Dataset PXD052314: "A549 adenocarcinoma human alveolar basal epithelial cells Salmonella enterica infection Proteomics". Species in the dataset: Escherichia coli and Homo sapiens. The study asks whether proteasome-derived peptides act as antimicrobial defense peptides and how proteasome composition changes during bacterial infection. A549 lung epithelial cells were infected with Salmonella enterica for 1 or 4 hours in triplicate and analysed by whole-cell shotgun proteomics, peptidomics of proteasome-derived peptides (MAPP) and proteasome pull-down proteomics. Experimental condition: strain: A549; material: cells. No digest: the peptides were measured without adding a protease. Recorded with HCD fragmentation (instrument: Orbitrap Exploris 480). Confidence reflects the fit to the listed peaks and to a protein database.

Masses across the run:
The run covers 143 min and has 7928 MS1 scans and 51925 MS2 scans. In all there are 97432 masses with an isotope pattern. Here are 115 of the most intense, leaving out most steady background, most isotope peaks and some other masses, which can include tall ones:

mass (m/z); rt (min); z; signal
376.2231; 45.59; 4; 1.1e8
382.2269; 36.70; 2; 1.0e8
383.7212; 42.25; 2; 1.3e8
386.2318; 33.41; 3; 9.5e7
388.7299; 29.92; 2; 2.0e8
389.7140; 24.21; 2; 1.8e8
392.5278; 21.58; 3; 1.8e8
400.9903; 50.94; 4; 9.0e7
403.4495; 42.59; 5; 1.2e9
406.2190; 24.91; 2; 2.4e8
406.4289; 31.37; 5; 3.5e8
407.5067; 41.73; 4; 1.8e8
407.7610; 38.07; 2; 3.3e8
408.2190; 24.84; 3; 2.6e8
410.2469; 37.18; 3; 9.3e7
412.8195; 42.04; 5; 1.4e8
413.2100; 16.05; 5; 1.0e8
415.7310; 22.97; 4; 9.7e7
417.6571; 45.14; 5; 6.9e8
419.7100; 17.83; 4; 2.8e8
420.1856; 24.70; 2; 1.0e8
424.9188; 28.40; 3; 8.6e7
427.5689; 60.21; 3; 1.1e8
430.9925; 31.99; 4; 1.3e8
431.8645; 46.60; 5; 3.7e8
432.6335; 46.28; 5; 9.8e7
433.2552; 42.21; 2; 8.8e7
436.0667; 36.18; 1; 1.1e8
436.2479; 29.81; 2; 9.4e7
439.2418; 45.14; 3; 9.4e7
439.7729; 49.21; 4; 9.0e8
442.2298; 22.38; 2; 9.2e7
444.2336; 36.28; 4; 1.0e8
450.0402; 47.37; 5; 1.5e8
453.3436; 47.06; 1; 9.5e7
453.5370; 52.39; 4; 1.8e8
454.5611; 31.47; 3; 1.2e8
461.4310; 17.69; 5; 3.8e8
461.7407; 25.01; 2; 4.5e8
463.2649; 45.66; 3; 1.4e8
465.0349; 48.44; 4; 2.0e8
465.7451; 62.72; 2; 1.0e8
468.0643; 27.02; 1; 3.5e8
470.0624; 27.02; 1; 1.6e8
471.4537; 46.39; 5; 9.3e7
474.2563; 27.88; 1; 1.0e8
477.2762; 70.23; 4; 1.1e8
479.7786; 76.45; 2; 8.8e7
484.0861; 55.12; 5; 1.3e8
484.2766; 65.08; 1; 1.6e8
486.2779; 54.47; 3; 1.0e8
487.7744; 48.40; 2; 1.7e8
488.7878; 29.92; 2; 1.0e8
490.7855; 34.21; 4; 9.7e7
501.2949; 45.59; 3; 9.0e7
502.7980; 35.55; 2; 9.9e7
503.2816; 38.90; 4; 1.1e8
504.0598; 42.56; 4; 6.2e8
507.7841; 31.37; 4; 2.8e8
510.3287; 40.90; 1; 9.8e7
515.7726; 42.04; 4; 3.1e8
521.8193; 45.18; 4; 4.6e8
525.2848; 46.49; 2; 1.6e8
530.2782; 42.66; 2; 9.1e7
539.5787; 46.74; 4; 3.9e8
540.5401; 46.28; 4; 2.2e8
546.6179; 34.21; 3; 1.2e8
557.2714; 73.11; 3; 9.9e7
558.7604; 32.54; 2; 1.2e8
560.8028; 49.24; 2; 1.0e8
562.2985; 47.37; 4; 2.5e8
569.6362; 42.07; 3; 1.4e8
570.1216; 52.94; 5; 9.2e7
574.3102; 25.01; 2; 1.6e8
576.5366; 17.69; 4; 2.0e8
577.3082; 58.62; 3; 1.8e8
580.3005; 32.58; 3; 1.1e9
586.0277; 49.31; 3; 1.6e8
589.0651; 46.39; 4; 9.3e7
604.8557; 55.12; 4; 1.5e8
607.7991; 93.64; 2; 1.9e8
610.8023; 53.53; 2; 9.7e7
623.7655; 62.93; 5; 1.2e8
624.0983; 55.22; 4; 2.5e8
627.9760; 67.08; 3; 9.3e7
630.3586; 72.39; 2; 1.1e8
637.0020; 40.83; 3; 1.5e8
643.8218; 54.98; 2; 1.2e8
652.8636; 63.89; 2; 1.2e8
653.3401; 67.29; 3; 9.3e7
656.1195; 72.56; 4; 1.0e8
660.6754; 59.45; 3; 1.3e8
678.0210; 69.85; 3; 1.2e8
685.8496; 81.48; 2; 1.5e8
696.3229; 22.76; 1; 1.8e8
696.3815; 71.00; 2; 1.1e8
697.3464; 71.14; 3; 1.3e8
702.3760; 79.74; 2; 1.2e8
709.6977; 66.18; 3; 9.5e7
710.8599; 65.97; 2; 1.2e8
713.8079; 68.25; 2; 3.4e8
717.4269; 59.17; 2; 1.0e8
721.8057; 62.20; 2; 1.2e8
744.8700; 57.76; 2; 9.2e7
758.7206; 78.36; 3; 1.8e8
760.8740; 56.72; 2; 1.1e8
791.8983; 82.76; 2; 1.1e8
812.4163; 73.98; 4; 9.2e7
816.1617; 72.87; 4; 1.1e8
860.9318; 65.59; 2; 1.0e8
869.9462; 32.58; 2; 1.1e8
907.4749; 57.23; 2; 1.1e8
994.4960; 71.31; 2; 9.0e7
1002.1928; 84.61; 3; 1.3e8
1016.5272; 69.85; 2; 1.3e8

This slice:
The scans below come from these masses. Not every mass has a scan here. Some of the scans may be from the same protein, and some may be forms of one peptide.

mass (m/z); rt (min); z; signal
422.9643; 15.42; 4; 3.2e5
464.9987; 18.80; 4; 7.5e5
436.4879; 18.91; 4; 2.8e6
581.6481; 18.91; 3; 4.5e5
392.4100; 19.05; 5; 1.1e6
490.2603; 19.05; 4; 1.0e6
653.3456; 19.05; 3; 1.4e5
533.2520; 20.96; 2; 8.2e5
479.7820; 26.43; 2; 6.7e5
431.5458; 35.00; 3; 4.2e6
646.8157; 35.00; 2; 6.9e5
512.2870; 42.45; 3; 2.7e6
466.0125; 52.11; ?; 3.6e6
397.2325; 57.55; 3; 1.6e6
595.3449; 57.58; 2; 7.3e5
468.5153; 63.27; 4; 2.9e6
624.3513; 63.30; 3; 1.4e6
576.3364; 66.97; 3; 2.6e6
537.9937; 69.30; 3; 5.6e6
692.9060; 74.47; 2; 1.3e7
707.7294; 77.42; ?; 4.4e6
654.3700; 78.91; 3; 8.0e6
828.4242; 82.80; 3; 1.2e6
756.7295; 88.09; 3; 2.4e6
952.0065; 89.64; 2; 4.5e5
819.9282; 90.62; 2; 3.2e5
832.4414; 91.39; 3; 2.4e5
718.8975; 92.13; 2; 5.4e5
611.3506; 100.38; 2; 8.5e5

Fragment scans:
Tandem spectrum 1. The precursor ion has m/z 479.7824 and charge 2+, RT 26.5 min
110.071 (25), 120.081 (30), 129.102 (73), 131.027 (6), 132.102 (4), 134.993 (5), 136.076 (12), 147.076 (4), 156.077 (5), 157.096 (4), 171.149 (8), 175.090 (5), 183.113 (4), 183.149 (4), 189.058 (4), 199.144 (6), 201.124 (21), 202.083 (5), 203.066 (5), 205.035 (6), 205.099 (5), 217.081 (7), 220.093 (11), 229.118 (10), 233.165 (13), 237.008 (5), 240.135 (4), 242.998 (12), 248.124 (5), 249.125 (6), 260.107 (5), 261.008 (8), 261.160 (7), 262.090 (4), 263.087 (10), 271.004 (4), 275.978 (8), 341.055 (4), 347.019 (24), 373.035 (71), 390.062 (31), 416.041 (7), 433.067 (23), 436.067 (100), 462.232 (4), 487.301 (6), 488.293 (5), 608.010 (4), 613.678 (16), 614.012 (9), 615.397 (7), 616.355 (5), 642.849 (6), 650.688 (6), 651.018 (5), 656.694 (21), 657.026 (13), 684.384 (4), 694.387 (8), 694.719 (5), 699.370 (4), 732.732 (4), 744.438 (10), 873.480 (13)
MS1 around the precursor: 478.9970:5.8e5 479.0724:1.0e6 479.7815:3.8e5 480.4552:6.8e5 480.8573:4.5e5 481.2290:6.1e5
Peptide matches:
1. KVDQEVKL [0.90]
Protein: Proteasome activator complex subunit 3 (PSME3, P61289)
Labelled peaks:
132.102	y1
616.355	y5
699.370	b6

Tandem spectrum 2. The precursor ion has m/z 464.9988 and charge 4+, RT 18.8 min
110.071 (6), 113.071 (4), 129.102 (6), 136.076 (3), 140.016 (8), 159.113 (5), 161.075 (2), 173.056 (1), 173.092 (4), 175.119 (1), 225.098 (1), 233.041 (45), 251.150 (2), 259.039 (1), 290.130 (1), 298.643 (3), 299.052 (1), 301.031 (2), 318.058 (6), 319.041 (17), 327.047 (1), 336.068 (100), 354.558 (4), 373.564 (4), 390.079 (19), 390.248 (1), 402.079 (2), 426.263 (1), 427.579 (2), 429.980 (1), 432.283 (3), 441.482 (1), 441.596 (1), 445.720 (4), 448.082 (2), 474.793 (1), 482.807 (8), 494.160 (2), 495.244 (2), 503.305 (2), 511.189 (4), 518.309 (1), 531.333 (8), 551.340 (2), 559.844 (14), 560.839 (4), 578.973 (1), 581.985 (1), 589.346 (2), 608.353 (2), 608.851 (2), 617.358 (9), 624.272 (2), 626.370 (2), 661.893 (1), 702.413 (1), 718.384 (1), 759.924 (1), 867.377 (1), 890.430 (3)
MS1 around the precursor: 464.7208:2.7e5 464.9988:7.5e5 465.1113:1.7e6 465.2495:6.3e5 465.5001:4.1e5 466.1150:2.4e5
Peptide matches:
1. NSHDGLDGPTYKKRRL [0.99]
Protein: Proteasome activator complex subunit 3 (PSME3, P61289)
Labelled peaks:
110.071	immonium H
136.076	immonium Y
354.558	y8+++
373.564	y9+++
432.283	y6++
482.807	y7++
494.160	b5-NH3
511.189	b5
531.333	y8++
559.844	y9++
608.353	y10-H2O++
608.851	y10-H2O++ isotope
617.358	y10++
624.272	b6
702.413	y12++
759.924	y13++
Probably co-isolated: GMGQKDSYVGDEAQSKR [z=4] - y1 175.119, y3 390.248, y4 518.309, y5 589.346, y6 718.384, y8 890.430

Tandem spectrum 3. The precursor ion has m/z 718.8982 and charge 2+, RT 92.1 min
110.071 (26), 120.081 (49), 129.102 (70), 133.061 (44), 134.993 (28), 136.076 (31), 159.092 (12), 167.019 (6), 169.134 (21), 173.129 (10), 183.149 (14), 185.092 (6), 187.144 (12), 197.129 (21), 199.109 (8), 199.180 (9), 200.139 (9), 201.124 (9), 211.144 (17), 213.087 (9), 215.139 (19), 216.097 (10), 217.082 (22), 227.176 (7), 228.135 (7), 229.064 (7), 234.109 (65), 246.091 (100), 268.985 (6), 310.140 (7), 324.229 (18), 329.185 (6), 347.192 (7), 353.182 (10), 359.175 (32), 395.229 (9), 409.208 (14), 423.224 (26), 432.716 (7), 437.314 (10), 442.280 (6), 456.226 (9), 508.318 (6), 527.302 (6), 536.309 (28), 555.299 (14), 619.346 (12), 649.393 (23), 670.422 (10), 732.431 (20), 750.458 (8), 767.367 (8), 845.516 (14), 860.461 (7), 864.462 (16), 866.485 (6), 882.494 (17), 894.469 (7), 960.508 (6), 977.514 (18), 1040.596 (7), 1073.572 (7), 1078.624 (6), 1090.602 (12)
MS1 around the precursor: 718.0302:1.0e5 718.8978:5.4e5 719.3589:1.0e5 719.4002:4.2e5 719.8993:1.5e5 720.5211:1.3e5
Peptide matches:
1. MNLPVPDPILLTN [0.90]
Protein: Proteasome activator complex subunit 3 (PSME3, P61289)
Labelled peaks:
133.061	y1
216.097	y2-H2O
217.082	y2-NH3
229.064	b2-NH3
234.109	y2
246.091	b2
310.140	internal PDP
324.229	internal PIL
329.185	y3-H2O
347.192	y3
359.175	b3
409.208	internal PVPD
423.224	internal PDPI
437.314	internal PILL
456.226	b4
527.302	a5
536.309	internal PDPIL
555.299	b5
619.346	internal PVPDPI
649.393	internal PDPILL
882.494	y8
977.514	b9
1073.572	b10-NH3
1078.624	y10
1090.602	b10

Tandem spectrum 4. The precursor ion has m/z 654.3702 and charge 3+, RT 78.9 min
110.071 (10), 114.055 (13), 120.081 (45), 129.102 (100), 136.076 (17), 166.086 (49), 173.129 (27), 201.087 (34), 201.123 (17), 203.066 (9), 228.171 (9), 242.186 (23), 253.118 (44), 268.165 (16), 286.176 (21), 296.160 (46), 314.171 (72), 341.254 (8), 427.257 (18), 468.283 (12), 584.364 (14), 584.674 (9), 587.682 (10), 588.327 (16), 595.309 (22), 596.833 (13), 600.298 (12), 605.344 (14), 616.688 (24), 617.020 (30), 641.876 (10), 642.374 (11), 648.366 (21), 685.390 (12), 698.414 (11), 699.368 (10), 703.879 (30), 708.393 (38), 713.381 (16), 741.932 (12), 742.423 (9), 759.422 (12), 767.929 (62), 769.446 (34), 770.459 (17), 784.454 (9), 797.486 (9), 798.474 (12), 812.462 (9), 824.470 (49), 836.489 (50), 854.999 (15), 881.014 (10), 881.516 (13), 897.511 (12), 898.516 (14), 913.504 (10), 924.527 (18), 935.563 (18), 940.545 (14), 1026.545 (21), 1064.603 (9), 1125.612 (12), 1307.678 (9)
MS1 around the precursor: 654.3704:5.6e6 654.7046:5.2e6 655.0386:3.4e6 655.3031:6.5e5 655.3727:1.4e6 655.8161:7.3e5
Peptide matches:
1. [+42.0106]-ASLLKVDQEVKLKVDSF [0.99]
Protein: Proteasome activator complex subunit 3 (PSME3, P61289)
Labelled peaks:
114.055	b1
120.081	immonium F
166.086	y1
173.129	internal SL-CO
201.087	b2
201.123	internal SL
203.066	internal DS
228.171	internal KV
242.186	internal LK
253.118	y2
286.176	a3
296.160	b3-H2O
314.171	b3
341.254	internal LKV
427.257	b4
468.283	y8++
595.309	y5
596.833	y10++
616.688	y16+++
617.020	y16+++ isotope
648.366	parent-H2O+++
703.879	y12++
708.393	y6
759.422	y13-NH3++
767.929	y13++
769.446	b7
797.486	b14++
824.470	y14++
836.489	y7
854.999	b15++
881.014	y15++
881.516	y15++ isotope
897.511	b8
898.516	b16++
924.527	y16++
935.563	y8
1026.545	b9
1064.603	y9
1125.612	b10
1307.678	y11

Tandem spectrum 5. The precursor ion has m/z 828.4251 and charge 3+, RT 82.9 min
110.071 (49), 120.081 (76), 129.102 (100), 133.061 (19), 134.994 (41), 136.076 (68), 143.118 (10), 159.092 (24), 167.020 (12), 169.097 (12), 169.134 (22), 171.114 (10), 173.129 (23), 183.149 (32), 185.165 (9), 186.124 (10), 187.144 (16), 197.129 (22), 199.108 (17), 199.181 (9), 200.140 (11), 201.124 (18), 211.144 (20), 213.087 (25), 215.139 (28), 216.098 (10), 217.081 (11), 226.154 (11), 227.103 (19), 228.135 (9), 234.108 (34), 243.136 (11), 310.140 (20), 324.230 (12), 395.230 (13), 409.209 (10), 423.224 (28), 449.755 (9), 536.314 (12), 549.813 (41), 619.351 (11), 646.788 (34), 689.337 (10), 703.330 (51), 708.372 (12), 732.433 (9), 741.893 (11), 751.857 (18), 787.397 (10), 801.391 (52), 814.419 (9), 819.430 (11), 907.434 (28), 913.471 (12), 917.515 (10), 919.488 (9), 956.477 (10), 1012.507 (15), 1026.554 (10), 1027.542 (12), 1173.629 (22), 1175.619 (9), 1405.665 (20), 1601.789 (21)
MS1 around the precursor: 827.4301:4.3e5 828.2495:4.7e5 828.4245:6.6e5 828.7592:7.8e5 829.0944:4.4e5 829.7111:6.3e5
Relative to scan 3, this peptide measures about 1046.47 Da heavier. The peaks in common include that scan's y1 and y2. Shifted by that mass: that scan's b3 to 1405.665 (b12 here), b5 to 1601.789 (b14 here).
Peptide matches:
1. HDLTQIHSDMNLPVPDPILLTN [0.90]
Protein: Proteasome activator complex subunit 3 (PSME3, P61289)
Labelled peaks:
110.071	immonium H
133.061	y1
216.098	y2-H2O
217.081	y2-NH3
234.108	y2
310.140	internal PDP
324.230	internal PIL
409.209	internal PVPD
423.224	b7++
619.351	internal PVPDPI
646.788	b11++
703.330	b12++
708.372	b6
751.857	b13++
801.391	b14++
907.434	b16++
1012.507	b18++
1405.665	b12
1601.789	b14

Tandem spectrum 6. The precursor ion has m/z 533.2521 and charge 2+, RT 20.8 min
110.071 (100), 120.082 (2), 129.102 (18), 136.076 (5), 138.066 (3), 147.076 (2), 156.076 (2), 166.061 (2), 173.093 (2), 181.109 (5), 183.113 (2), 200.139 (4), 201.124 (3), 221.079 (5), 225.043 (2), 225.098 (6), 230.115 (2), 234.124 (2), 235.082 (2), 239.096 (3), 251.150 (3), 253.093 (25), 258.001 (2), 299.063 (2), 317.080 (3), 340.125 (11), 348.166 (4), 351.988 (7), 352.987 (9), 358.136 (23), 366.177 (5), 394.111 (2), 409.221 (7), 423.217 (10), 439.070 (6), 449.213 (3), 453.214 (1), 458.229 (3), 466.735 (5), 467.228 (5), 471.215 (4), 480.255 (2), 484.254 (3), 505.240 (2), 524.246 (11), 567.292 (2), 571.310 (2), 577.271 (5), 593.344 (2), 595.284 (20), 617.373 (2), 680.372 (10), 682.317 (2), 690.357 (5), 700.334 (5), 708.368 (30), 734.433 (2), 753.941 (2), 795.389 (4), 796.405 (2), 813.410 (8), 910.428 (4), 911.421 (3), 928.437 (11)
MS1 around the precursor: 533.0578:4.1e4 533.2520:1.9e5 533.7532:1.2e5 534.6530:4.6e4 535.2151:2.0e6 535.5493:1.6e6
Peptide matches:
1. HDLTQIHSD [0.99]
Protein: Proteasome activator complex subunit 3 (PSME3, P61289)
Labelled peaks:
110.071	immonium H
221.079	y2
225.098	a2
230.115	internal TQ
235.082	b2-H2O
251.150	internal IH
253.093	b2
340.125	y3-H2O
348.166	b3-H2O
358.136	y3
366.177	b3
423.217	b7++
449.213	b4-H2O
453.214	y4-H2O
458.229	internal DLTQ
466.735	b8++
467.228	b4
480.255	internal TQIH
524.246	parent-H2O++
567.292	a5
577.271	b5-H2O
595.284	b5
680.372	a6
682.317	y6-H2O
690.357	b6-H2O
700.334	y6
708.368	b6
813.410	y7
910.428	y8-H2O
928.437	y8

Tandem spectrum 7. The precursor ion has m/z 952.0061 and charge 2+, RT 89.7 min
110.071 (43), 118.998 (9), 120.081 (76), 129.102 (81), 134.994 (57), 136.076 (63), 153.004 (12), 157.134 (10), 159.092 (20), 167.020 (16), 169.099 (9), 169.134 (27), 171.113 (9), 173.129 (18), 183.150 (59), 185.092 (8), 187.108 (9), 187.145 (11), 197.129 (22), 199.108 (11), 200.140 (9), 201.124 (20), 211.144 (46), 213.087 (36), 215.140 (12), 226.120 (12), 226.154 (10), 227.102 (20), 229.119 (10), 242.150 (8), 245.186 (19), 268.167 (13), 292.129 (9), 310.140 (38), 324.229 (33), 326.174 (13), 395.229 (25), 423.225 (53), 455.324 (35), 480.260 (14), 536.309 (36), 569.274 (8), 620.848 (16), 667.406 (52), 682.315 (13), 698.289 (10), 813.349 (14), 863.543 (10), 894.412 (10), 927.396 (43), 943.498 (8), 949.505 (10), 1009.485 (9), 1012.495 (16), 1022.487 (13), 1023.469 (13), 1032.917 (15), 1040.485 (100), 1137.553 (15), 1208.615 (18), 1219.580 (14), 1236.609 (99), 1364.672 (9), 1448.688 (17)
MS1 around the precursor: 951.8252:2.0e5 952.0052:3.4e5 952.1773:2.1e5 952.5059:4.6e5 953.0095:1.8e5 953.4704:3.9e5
Peptide matches:
1. TQIHSDMNLPVPDPILL [0.99]
Protein: Proteasome activator complex subunit 3 (PSME3, P61289)
Labelled peaks:
110.071	immonium H
213.087	b2-NH3
245.186	y2
310.140	internal PDP
324.229	internal PIL
326.174	b3-NH3
423.225	internal PDPI
455.324	y4
480.260	b4
536.309	internal PDPIL
569.274	b10++
667.406	y6
682.315	b6
813.349	b7
927.396	b8
943.498	parent-NH3++
1012.495	a9
1022.487	b9-H2O
1023.469	b9-NH3
1040.485	b9
1137.553	b10
1208.615	a11
1219.580	b11-NH3
1236.609	b11
1448.688	b13

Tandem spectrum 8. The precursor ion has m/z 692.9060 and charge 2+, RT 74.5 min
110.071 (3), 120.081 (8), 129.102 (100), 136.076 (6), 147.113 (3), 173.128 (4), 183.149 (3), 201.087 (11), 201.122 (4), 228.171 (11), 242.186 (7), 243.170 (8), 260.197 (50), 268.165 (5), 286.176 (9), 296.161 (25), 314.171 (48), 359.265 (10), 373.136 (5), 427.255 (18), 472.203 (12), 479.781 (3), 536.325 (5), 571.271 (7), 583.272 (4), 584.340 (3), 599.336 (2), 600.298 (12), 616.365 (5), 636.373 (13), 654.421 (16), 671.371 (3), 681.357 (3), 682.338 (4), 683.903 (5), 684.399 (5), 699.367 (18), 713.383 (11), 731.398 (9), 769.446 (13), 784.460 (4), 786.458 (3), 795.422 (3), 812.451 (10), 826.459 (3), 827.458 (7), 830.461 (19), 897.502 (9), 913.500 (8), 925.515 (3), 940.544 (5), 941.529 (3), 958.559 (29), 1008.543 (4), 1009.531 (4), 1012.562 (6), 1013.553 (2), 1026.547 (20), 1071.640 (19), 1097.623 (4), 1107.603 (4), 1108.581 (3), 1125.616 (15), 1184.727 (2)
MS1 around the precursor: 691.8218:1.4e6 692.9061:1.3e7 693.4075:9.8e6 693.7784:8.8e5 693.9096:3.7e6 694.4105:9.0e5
Relative to scan 4, the neutral mass is about 576.29 Da lighter. Shared peaks include that scan's b2, b3, b4, b7, b8, b9 and b10. Moved by the same mass, divided by the ion's charge: that scan's y7 to 260.197 (y2 here), y8 to 359.265 (y3 here), y11 to 731.398 (y6 here), y13++ to 479.781 (y8++ here), y14++ to 536.325 (y9++ here).
Peptide matches:
1. [+42.0106]-ASLLKVDQEVKL [0.99]
Protein: Proteasome activator complex subunit 3 (PSME3, P61289)
Labelled peaks:
173.128	internal SL-CO
201.087	b2
201.122	internal SL
228.171	internal KV
242.186	y2-H2O
243.170	y2-NH3
260.197	y2
286.176	a3
296.161	b3-H2O
314.171	b3
359.265	y3
373.136	internal DQE
427.255	b4
472.203	internal VDQE
479.781	y8++
536.325	y9++
599.336	y5-NH3
616.365	y5
654.421	b6
683.903	parent-H2O++
684.399	parent-NH3++
713.383	y6-H2O
731.398	y6
769.446	b7
812.451	y7-H2O
830.461	y7
897.502	b8
940.544	y8-H2O
941.529	y8-NH3
958.559	y8
1008.543	b9-H2O
1026.547	b9
1071.640	y9
1097.623	a10
1107.603	b10-H2O
1108.581	b10-NH3
1125.616	b10
1184.727	y10

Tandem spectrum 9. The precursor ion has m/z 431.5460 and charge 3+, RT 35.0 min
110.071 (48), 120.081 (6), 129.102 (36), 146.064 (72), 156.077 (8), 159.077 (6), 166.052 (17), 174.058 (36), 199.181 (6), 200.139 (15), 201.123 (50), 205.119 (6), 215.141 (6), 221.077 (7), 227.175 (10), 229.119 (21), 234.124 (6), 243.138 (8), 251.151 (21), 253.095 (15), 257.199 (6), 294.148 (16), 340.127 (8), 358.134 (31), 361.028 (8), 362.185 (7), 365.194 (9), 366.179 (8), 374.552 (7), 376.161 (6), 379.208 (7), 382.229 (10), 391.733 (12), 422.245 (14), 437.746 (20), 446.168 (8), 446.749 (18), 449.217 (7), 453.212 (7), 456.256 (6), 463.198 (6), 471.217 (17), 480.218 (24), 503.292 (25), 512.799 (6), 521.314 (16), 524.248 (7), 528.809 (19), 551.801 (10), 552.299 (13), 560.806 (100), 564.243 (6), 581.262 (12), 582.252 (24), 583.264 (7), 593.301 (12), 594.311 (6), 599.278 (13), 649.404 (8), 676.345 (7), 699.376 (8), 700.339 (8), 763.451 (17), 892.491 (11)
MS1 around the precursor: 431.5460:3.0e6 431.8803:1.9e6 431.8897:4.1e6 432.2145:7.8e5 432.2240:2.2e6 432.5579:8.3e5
Compared with scan 6, the neutral mass is about 227.13 Da heavier. Shared peaks include that scan's y2, y3 and y6. Shifted by that mass: scan 6's b2 to 480.218 (b4 here), b3 to 593.301 (b5 here).
Peptide matches:
1. NIHDLTQIHSD [0.99]
Protein: Proteasome activator complex subunit 3 (PSME3, P61289)
Labelled peaks:
110.071	immonium H
200.139	a2
221.077	y2
340.127	y3-H2O
358.134	y3
365.194	b3
366.179	internal IHD
379.208	internal QIH
453.212	y4-H2O
463.198	b4-NH3
471.217	y4
480.218	b4
524.248	y9-H2O++
581.262	y5-H2O
582.252	y5-NH3
593.301	b5
599.278	y5
676.345	b6-H2O
700.339	y6

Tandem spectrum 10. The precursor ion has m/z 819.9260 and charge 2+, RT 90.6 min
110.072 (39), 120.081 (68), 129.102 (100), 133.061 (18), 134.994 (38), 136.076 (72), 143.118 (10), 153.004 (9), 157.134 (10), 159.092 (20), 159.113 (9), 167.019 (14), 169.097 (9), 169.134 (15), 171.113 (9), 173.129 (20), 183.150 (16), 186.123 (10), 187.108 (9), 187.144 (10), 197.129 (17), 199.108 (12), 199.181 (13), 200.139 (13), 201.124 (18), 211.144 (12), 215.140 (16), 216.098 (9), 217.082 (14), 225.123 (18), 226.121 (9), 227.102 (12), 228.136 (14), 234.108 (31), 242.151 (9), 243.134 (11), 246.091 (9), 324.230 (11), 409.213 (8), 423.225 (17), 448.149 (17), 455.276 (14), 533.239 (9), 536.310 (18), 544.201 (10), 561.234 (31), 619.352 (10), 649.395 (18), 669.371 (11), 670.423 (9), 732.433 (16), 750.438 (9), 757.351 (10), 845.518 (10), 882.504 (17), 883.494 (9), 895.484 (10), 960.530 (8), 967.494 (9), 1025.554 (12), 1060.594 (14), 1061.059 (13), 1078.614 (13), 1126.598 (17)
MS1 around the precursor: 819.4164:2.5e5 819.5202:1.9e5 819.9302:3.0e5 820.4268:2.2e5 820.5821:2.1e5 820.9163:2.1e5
Against scan 3, the neutral mass is about 202.06 Da heavier. Shared peaks include that scan's y1, y2 and y10. Shifted by that mass: that scan's b2 to 448.149 (b4 here), b3 to 561.234 (b5 here), b5 to 757.351 (b7 here).
Peptide matches:
1. SDMNLPVPDPILLTN [0.90]
Protein: Proteasome activator complex subunit 3 (PSME3, P61289)
Labelled peaks:
133.061	y1
216.098	y2-H2O
217.082	y2-NH3
234.108	y2
448.149	b4
533.239	a5
544.201	b5-NH3
561.234	b5
757.351	b7
1060.594	y10-H2O
1078.614	y10

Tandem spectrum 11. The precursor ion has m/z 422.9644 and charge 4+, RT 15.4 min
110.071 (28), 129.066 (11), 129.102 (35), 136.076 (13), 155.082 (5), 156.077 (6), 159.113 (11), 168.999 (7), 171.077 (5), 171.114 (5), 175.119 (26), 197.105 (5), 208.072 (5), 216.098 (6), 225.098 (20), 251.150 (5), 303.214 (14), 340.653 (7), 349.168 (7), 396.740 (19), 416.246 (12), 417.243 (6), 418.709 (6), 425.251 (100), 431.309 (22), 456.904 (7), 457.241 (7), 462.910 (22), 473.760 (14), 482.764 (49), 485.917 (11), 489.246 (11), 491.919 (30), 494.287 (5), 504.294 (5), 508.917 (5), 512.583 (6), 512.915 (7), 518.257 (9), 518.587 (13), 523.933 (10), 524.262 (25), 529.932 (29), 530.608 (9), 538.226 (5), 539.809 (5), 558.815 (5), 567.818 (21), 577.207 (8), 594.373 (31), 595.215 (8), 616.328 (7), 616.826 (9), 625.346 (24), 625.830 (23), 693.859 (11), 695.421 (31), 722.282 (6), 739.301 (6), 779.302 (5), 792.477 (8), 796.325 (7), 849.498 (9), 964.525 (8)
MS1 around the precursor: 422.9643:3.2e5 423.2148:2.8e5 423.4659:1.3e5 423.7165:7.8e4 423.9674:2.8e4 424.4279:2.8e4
Peptide matches:
1. TNSHDGLDGPTYKKR [0.99]
Protein: Proteasome activator complex subunit 3 (PSME3, P61289)
Labelled peaks:
110.071	immonium H
136.076	immonium Y
155.082	internal GP
171.114	internal GL
175.119	y1
197.105	internal SH-CO
216.098	b2
225.098	internal SH
303.214	y2
396.740	y6++
416.246	y7-H2O++
418.709	parent-NH3++++
425.251	y7++
431.309	y3
462.910	y12+++
473.760	y8-H2O++
482.764	y8++
491.919	y13+++
529.932	y14+++
558.815	y10-H2O++
567.818	y10++
594.373	y4
595.215	b6-NH3
616.328	y11-H2O++
616.826	y11-H2O++ isotope
693.859	y12++
695.421	y5
792.477	y6
849.498	y7
964.525	y8

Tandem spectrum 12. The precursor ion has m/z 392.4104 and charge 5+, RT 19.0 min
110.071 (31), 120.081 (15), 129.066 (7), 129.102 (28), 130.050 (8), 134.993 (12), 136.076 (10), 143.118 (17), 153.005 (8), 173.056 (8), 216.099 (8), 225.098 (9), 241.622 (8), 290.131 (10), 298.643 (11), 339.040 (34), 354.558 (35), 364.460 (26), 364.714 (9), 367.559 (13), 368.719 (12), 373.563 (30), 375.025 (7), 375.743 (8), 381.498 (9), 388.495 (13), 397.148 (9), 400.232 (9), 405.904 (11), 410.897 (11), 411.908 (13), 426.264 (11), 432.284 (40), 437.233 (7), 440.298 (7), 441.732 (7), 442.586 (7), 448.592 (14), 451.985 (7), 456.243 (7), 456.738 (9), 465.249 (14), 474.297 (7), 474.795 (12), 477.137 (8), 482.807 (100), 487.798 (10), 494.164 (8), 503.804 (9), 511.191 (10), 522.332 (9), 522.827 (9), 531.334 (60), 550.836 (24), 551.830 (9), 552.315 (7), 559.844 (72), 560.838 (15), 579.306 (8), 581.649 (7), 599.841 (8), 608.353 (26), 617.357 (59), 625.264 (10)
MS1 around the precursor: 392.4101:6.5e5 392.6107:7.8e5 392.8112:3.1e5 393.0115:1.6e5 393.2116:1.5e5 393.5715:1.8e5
Against scan 2, the neutral mass is about 101.05 Da heavier. Recurring here: scan 2's y6++, y7++, y8++, y8+++, y9++, y9+++ and y10++.
Peptide matches:
1. TNSHDGLDGPTYKKRRL [0.90]
Protein: Proteasome activator complex subunit 3 (PSME3, P61289)
Labelled peaks:
110.071	immonium H
136.076	immonium Y
173.056	internal DG
216.099	b2
225.098	internal SH
354.558	y8+++
373.563	y9+++
397.148	internal SHDG
411.908	y10+++
432.284	y6++
474.297	y7-NH3++
482.807	y7++
522.332	y8-H2O++
531.334	y8++
550.836	y9-H2O++
559.844	y9++
581.649	y15+++
608.353	y10-H2O++
617.357	y10++

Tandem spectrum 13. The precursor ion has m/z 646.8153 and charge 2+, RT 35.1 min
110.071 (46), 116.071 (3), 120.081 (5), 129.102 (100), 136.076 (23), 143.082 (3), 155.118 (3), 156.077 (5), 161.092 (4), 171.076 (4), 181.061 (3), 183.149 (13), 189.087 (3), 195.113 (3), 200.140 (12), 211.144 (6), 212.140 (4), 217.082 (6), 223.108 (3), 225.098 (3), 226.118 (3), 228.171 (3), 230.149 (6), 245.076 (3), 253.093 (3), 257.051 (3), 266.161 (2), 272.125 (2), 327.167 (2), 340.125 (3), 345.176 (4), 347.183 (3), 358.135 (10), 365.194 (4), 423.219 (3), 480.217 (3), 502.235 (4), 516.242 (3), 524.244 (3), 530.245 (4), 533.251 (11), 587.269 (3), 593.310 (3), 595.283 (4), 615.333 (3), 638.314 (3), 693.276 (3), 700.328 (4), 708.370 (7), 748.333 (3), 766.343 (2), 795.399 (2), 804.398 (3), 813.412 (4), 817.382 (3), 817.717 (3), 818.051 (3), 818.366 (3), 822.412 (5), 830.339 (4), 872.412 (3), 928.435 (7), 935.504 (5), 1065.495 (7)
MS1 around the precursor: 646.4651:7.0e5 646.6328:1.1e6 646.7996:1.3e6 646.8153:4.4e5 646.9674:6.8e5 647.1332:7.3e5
Same neutral mass as scan 9, at another charge and at about the same time. Recurring here: scan 9's b3, b4, b5, y3 and y6.
Peptide matches:
1. NIHDLTQIHSD [0.99]
Protein: Proteasome activator complex subunit 3 (PSME3, P61289)
Labelled peaks:
110.071	immonium H
200.140	a2
340.125	y3-H2O
347.183	b3-H2O
358.135	y3
365.194	b3
480.217	b4
524.244	y9-H2O++
533.251	y9++
593.310	b5
700.328	y6
795.399	y7-H2O
804.398	b7-H2O
813.412	y7
822.412	b7
928.435	y8
935.504	b8
1065.495	y9

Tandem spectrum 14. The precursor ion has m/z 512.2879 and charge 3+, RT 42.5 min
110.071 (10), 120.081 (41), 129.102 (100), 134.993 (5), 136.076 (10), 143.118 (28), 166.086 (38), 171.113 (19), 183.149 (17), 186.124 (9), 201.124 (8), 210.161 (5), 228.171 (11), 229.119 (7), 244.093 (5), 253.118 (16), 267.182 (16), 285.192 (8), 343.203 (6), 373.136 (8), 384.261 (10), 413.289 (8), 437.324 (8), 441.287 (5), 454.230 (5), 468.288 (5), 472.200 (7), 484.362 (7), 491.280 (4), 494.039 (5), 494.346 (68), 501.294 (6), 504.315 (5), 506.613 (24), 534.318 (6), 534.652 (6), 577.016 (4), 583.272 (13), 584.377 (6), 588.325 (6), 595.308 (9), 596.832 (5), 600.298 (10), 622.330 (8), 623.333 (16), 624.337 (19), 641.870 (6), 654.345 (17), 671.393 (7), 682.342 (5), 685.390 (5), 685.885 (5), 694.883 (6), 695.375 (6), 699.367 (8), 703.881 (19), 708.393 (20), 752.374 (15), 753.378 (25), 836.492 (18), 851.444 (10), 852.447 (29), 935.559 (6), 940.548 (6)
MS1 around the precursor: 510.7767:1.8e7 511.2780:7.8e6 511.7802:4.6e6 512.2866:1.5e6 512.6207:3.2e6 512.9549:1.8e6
Against scan 4, this peptide measures about 426.25 Da lighter. Shared peaks include that scan's y2, y5, y6, y7, y8, y8++, y10++ and y12++. Moved by the same mass, divided by the ion's charge: scan 4's b9 to 600.298 (b5 here), b10 to 699.367 (b6 here), b15++ to 641.870 (b11++ here), b16++ to 685.390 (b12++ here).
Peptide matches:
1. KVDQEVKLKVDSF [0.99]
Protein: Proteasome activator complex subunit 3 (PSME3, P61289)
Labelled peaks:
120.081	immonium F
166.086	y1
210.161	b2-H2O
228.171	b2
253.118	y2
373.136	internal DQE
454.230	b4-NH3
468.288	y8++
506.613	parent-NH3+++
583.272	b5-NH3
588.325	y10-NH3++
595.308	y5
596.832	y10++
600.298	b5
641.870	b11++
654.345	y11++
682.342	b6-NH3
685.390	b12++
685.885	b12++ isotope
699.367	b6
703.881	y12++
708.393	y6
836.492	y7
935.559	y8
940.548	b8

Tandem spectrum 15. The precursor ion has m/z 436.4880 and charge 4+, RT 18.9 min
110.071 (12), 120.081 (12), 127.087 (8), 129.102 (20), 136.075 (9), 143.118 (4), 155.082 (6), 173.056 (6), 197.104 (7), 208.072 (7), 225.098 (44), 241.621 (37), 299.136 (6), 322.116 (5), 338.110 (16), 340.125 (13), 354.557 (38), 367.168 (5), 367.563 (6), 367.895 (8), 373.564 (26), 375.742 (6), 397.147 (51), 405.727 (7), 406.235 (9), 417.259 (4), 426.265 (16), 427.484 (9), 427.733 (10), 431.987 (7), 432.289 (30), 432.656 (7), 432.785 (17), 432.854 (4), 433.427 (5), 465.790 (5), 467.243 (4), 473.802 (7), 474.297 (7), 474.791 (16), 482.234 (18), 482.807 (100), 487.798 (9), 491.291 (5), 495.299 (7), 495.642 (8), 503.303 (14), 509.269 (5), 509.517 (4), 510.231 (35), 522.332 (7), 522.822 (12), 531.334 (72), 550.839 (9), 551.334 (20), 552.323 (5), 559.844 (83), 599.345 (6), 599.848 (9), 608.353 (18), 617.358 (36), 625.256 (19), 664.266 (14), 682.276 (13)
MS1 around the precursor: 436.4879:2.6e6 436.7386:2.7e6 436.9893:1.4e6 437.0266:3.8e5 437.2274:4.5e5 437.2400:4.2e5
Relative to scan 2, the neutral mass is about 114.04 Da lighter. The peaks in common include scan 2's y7++, y8++, y8+++, y9++, y9+++ and y10++. Moved by the same mass: that scan's b5 to 397.147 (b4 here), b6 to 510.231 (b5 here).
Peptide matches:
1. SHDGLDGPTYKKRRL [0.99]
Protein: Proteasome activator complex subunit 3 (PSME3, P61289)
Labelled peaks:
110.071	immonium H
127.087	internal GP-CO
136.075	immonium Y
155.082	internal GP
173.056	internal DG
197.104	a2
225.098	b2
322.116	b3-H2O
340.125	b3
354.557	y8+++
373.564	y9+++
397.147	b4
431.987	parent-H2O++++
473.802	y7-H2O++
474.297	y7-NH3++
482.234	a5
482.807	y7++
510.231	b5
522.332	y8-H2O++
522.822	y8-NH3++
531.334	y8++
550.839	y9-H2O++
551.334	y9-NH3++
559.844	y9++
608.353	y10-H2O++
617.358	y10++
625.256	b6
664.266	b7-H2O
682.276	b7

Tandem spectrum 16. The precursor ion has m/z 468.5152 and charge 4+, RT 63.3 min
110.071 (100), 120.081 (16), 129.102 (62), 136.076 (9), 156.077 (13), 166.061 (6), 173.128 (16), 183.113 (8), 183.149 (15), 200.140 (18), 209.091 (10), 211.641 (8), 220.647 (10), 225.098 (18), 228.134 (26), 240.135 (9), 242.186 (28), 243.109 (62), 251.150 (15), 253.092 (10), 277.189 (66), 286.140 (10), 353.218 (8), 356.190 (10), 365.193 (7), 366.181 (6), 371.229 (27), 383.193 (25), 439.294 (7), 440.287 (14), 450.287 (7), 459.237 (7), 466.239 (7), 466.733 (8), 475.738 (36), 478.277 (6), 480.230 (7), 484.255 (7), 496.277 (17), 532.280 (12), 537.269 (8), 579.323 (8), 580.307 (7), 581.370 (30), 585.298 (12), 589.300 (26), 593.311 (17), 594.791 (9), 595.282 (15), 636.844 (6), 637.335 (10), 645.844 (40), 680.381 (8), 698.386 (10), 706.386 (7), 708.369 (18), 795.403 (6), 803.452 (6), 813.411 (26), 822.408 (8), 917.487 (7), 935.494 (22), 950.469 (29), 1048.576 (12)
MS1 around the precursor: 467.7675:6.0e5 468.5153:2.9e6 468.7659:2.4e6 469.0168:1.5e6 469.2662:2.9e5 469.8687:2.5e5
Peptide matches:
1. LKEPILNIHDLTQIHS [0.99]
Protein: Proteasome activator complex subunit 3 (PSME3, P61289)
Labelled peaks:
110.071	immonium H
200.140	internal LN-CO
225.098	y2-H2O
228.134	internal LN
242.186	b2
243.109	y2
251.150	internal IH
253.092	internal HD
353.218	b3-H2O
356.190	y3
365.193	internal NIH
371.229	b3
466.239	y4-H2O
466.733	y8-H2O++
475.738	y8++
478.277	internal LNIH
484.255	y4
532.280	y9++
581.370	b5
585.298	y5
589.300	y10++
636.844	y11-H2O++
637.335	y11-NH3++
645.844	y11++
680.381	y6-H2O
698.386	y6
795.403	y7-H2O
813.411	y7
950.469	y8

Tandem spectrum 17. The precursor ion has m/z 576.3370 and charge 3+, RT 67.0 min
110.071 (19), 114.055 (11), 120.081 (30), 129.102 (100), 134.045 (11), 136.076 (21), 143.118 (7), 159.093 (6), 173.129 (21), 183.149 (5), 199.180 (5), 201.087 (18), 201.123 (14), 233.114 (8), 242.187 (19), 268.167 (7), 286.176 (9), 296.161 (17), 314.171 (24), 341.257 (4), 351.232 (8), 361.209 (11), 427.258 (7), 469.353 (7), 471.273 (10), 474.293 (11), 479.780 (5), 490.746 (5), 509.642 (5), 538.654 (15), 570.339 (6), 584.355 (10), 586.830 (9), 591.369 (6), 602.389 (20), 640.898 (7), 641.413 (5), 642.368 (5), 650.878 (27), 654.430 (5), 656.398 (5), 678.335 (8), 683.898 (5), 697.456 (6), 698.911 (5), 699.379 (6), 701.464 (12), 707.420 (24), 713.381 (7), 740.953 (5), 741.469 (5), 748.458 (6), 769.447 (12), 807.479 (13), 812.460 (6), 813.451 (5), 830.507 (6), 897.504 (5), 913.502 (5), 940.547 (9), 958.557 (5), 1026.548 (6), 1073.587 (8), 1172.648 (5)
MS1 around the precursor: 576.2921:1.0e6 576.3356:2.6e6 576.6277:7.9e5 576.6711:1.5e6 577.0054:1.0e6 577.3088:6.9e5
Relative to scan 4, this peptide measures about 234.10 Da lighter. The peaks in common include that scan's b1, b2, b3, b4, b7, b8 and b9. Shifted by that mass, divided by the ion's charge: that scan's y5 to 361.209 (y3 here), y6 to 474.293 (y4 here), y7 to 602.389 (y5 here), y8++ to 351.232 (y6++ here), y9 to 830.507 (y7 here).
Peptide matches:
1. [+42.0106]-ASLLKVDQEVKLKVD [0.99]
Protein: Proteasome activator complex subunit 3 (PSME3, P61289)
Labelled peaks:
114.055	b1
134.045	y1
173.129	internal SL-CO
201.087	b2
201.123	internal SL
233.114	y2
242.187	internal LK
286.176	a3
296.161	b3-H2O
314.171	b3
341.257	internal LKV
351.232	y6++
361.209	y3
427.258	b4
469.353	internal VKLK
471.273	y8-NH3++
474.293	y4
479.780	y8++
509.642	y13+++
538.654	y14+++
570.339	parent-H2O+++
586.830	y10++
602.389	y5
642.368	y11-NH3++
650.878	y11++
683.898	b12++
698.911	y12-NH3++
707.420	y12++
769.447	b7
807.479	y14++
830.507	y7
897.504	b8
940.547	y8-H2O
958.557	y8
1026.548	b9
1073.587	y9
1172.648	y10

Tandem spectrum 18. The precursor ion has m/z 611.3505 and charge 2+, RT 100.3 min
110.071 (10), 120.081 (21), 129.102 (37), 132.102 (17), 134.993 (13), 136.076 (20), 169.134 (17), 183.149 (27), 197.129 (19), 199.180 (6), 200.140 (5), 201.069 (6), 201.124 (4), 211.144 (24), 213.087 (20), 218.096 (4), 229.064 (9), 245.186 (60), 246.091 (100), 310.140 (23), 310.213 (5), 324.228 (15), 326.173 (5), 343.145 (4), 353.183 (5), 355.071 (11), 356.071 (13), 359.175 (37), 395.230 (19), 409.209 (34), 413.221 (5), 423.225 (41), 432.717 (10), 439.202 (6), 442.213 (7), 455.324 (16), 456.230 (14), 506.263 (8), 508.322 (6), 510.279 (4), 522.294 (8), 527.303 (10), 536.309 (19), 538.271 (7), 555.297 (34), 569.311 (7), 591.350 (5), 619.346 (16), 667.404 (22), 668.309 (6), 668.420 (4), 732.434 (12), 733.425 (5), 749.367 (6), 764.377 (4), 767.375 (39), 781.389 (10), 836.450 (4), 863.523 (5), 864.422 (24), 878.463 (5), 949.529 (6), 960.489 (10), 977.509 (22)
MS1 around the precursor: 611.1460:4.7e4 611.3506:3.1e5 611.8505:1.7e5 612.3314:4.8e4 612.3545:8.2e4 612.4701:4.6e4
Compared with scan 3, the neutral mass is about 215.10 Da lighter. Shared peaks include scan 3's b2, b3, b4, b5 and b9. Shifted by that mass: that scan's y3 to 132.102 (y1 here), y8 to 667.404 (y6 here), y10 to 863.523 (y8 here).
Peptide matches:
1. MNLPVPDPILL [0.99]
Protein: Proteasome activator complex subunit 3 (PSME3, P61289)
Labelled peaks:
132.102	y1
169.134	internal PV-CO
183.149	internal LP-CO
197.129	internal PV
211.144	internal LP
213.087	internal PD
218.096	a2
229.064	b2-NH3
245.186	y2
246.091	b2
310.140	internal PDP
310.213	internal LPV
324.228	internal PIL
326.173	internal DPI
359.175	b3
409.209	internal PVPD
423.225	internal PDPI
439.202	b4-NH3
455.324	y4
456.230	b4
506.263	internal PVPDP
527.303	a5
536.309	internal PDPIL
538.271	b5-NH3
555.297	b5
619.346	internal PVPDPI
667.404	y6
749.367	b7-H2O
767.375	b7
863.523	y8
864.422	b8
960.489	b9-NH3
977.509	b9

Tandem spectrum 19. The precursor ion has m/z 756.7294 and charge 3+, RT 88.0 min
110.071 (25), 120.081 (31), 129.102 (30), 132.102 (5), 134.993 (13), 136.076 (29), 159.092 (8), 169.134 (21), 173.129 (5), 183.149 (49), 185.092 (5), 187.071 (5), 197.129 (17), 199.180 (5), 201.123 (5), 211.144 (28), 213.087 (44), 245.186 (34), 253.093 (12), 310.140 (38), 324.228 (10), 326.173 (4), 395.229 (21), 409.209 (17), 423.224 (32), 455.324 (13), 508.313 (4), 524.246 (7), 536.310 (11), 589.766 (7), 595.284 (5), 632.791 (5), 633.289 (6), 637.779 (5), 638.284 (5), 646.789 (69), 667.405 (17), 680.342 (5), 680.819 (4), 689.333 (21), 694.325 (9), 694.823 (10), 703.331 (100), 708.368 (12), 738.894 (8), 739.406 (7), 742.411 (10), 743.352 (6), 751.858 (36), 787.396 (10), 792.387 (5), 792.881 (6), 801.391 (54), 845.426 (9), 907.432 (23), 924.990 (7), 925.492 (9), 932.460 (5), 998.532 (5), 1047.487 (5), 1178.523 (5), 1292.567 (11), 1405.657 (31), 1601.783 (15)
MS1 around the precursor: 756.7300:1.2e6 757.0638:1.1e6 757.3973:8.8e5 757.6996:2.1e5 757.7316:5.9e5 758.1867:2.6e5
Relative to scan 5, this peptide measures about 215.09 Da lighter. Recurring here: scan 5's b6, b11++, b12, b12++, b13++, b14, b14++ and b16++.
Peptide matches:
1. HDLTQIHSDMNLPVPDPILL [0.99]
Protein: Proteasome activator complex subunit 3 (PSME3, P61289)
Labelled peaks:
110.071	immonium H
132.102	y1
169.134	internal PV-CO
183.149	internal LP-CO
185.092	internal PD-CO
197.129	internal PV
211.144	internal LP
213.087	internal PD
245.186	y2
253.093	b2
310.140	internal PDP
324.228	internal PIL
326.173	internal DPI
409.209	internal PVPD
423.224	internal PDPI
455.324	y4
524.246	b9++
536.310	internal PDPIL
589.766	b10++
595.284	b5
637.779	b11-H2O++
638.284	b11-H2O++ isotope
646.789	b11++
667.405	y6
694.325	b12-H2O++
694.823	b12-NH3++
703.331	b12++
708.368	b6
751.858	b13++
792.387	b14-H2O++
792.881	b14-NH3++
801.391	b14++
845.426	b7
907.432	b16++
932.460	b8
1047.487	b9
1178.523	b10
1292.567	b11
1405.657	b12
1601.783	b14

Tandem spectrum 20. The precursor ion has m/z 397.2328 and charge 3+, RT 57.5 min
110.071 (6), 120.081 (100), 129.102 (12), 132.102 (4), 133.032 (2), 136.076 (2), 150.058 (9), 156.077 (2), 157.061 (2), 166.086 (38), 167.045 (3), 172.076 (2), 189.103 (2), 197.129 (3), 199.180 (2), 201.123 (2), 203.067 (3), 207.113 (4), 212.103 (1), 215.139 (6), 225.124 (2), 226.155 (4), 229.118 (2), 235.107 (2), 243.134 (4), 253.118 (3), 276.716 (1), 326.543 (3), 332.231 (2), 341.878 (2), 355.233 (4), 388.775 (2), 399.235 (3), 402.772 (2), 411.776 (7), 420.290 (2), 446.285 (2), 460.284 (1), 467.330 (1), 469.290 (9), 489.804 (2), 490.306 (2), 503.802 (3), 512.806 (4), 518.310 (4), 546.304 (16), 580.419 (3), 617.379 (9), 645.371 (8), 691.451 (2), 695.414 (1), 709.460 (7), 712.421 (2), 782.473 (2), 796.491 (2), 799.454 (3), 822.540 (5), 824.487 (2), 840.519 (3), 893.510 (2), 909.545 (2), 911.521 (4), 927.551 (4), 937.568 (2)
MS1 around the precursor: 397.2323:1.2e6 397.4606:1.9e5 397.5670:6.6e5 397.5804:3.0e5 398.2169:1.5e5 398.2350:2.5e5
Peptide matches:
1. PKKLLELDSF [0.98]
Protein: Proteasome activator complex subunit 3 (PSME3, P61289)
Labelled peaks:
120.081	immonium F
166.086	y1
201.123	internal LD-CO
203.067	internal DS
215.139	internal LE-CO
225.124	internal LE-H2O
226.155	b2
229.118	internal LD
235.107	y2-H2O
243.134	internal LE
253.118	y2
355.233	b6++
402.772	b7-H2O++
411.776	b7++
460.284	b8-H2O++
467.330	b4
469.290	b8++
503.802	b9-H2O++
512.806	b9++
580.419	b5
691.451	b6-H2O
709.460	b6
822.540	b7
937.568	b8

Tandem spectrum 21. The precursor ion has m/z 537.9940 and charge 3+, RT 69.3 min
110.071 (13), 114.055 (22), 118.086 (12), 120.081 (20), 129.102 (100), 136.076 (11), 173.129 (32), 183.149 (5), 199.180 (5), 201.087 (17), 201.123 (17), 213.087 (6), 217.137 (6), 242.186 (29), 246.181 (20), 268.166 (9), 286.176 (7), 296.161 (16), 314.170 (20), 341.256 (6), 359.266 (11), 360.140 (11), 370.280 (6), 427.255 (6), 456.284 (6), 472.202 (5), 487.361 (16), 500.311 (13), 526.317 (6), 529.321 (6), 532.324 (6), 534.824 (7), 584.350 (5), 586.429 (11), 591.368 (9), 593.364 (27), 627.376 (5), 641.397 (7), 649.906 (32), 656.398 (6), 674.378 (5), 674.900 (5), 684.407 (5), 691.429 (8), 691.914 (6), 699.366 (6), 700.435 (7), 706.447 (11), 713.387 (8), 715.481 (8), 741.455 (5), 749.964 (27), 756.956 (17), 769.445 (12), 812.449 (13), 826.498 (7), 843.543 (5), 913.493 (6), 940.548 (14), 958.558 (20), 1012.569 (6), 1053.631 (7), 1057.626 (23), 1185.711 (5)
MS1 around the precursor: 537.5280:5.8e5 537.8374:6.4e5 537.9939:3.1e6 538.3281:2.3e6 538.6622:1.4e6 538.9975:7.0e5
Compared with scan 17, this peptide measures about 115.03 Da lighter. Recurring here: scan 17's b1, b2, b3, b4 and b7. Shifted by that mass: scan 17's y2 to 118.086 (y1 here), y3 to 246.181 (y2 here), y4 to 359.266 (y3 here), y5 to 487.361 (y4 here), y9 to 958.558 (y8 here).
Peptide matches:
1. [+42.0106]-ASLLKVDQEVKLKV [0.99]
Protein: Proteasome activator complex subunit 3 (PSME3, P61289)
Labelled peaks:
114.055	b1
118.086	y1
173.129	internal SL-CO
201.087	b2
201.123	internal SL
242.186	internal LK
246.181	y2
286.176	a3
296.161	b3-H2O
314.170	b3
341.256	y3-H2O
359.266	y3
370.280	internal KLK
427.255	b4
456.284	internal LKVD
472.202	internal VDQE
487.361	y4
500.311	y13+++
529.321	y9++
532.324	parent-NH3+++
586.429	y5
593.364	y10++
641.397	y11-NH3++
649.906	y11++
674.900	b12-H2O++
706.447	y12++
741.455	y13-NH3++
749.964	y13++
769.445	b7
826.498	y7-NH3
940.548	y8-H2O
958.558	y8
1057.626	y9
1185.711	y10

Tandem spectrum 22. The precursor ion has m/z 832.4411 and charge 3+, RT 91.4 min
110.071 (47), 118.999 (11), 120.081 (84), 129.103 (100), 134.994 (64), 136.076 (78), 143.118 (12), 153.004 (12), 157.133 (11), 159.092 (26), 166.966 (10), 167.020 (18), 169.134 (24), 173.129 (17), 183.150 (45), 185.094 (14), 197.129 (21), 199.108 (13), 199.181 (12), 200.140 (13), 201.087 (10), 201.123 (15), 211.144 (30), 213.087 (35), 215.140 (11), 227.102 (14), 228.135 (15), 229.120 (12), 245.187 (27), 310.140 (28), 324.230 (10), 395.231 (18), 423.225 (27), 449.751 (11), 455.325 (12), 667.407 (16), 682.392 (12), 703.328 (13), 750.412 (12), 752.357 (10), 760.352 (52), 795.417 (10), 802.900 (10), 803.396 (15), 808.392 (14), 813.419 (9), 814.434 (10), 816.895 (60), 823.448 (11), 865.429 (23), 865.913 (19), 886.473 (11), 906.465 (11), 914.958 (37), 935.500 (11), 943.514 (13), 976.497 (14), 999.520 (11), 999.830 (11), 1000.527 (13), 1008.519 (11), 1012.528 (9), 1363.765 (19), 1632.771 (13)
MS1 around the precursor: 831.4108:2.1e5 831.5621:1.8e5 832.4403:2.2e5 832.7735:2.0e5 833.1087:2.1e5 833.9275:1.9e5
Against scan 19, the neutral mass is about 227.14 Da heavier. Recurring here: that scan's y2, y4 and y6. Shifted by that mass, divided by the ion's charge: that scan's b6 to 935.500 (b8 here), b10++ to 703.328 (b12++ here), b11++ to 760.352 (b13++ here), b12 to 1632.771 (b14 here), b12++ to 816.895 (b14++ here).
Peptide matches:
1. NIHDLTQIHSDMNLPVPDPILL [0.90]
Protein: Proteasome activator complex subunit 3 (PSME3, P61289)
Labelled peaks:
110.071	immonium H
200.140	a2
228.135	b2
245.187	y2
310.140	internal PDP
324.230	internal PIL
423.225	internal PDPI
455.325	y4
667.407	y6
703.328	b12++
760.352	b13++
808.392	b14-NH3++
816.895	b14++
865.429	b15++
914.958	b16++
935.500	b8
1632.771	b14

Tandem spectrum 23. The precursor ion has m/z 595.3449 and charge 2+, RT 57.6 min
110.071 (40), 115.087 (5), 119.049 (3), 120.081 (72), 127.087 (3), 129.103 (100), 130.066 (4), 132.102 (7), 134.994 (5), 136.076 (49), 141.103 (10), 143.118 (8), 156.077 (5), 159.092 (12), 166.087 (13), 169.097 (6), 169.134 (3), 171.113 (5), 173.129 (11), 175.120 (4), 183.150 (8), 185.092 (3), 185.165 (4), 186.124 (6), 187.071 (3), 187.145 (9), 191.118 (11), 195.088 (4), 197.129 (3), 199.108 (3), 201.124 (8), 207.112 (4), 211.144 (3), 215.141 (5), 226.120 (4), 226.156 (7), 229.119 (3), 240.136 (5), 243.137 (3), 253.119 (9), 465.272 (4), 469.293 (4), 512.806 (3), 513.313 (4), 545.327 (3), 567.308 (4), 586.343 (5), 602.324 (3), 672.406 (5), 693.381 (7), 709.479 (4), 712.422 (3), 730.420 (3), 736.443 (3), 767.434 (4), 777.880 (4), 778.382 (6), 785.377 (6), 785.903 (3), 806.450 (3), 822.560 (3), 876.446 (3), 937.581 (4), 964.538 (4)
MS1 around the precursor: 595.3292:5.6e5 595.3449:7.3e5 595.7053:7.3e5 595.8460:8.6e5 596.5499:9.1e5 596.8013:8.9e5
Same neutral mass as scan 20, at another charge and at about the same time. Recurring here: scan 20's b2, b7, b8, b8++, b9++, y1 and y2.
Peptide matches:
1. PKKLLELDSF [0.90]
Protein: Proteasome activator complex subunit 3 (PSME3, P61289)
Labelled peaks:
120.081	immonium F
166.087	y1
226.156	b2
253.119	y2
469.293	b8++
512.806	b9++
586.343	parent-H2O++
822.560	b7
937.581	b8
964.538	y8

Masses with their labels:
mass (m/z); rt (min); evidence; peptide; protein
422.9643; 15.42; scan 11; TNSHDGLDGPTYKKR; PSME3
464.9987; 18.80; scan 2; NSHDGLDGPTYKKRRL; PSME3
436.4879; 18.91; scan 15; SHDGLDGPTYKKRRL; PSME3
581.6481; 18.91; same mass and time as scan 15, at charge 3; SHDGLDGPTYKKRRL; PSME3
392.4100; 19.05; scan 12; TNSHDGLDGPTYKKRRL; PSME3
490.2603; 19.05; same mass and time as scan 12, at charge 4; TNSHDGLDGPTYKKRRL; PSME3
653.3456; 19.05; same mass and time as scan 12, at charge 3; TNSHDGLDGPTYKKRRL; PSME3
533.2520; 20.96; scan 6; HDLTQIHSD; PSME3
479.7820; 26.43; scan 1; KVDQEVKL; PSME3
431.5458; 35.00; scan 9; NIHDLTQIHSD; PSME3
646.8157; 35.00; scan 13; NIHDLTQIHSD; PSME3
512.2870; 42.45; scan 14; KVDQEVKLKVDSF; PSME3
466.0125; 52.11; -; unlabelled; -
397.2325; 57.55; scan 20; PKKLLELDSF; PSME3
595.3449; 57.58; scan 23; PKKLLELDSF; PSME3
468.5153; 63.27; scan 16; LKEPILNIHDLTQIHS; PSME3
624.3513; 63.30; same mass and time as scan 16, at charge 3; LKEPILNIHDLTQIHS; PSME3
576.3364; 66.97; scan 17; [+42.0106]-ASLLKVDQEVKLKVD; PSME3
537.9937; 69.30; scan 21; [+42.0106]-ASLLKVDQEVKLKV; PSME3
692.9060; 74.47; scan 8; [+42.0106]-ASLLKVDQEVKL; PSME3
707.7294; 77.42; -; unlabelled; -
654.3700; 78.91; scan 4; [+42.0106]-ASLLKVDQEVKLKVDSF; PSME3
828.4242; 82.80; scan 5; HDLTQIHSDMNLPVPDPILLTN; PSME3
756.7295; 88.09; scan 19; HDLTQIHSDMNLPVPDPILL; PSME3
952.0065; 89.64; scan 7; TQIHSDMNLPVPDPILL; PSME3
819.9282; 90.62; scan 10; SDMNLPVPDPILLTN; PSME3
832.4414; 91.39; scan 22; NIHDLTQIHSDMNLPVPDPILL; PSME3
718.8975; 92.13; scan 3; MNLPVPDPILLTN; PSME3
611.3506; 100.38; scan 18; MNLPVPDPILL; PSME3

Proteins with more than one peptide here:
- Scans 1, 2, 3, 4, 5, 6, 7, 8, 9, 10, 11, 12, 13, 14, 15, 16, 17, 18, 19, 20, 21, 22 and 23: 21 peptides of Proteasome activator complex subunit 3 (PSME3, P61289). These scans cover residues 2-18 and 35-89 of its 254 residues.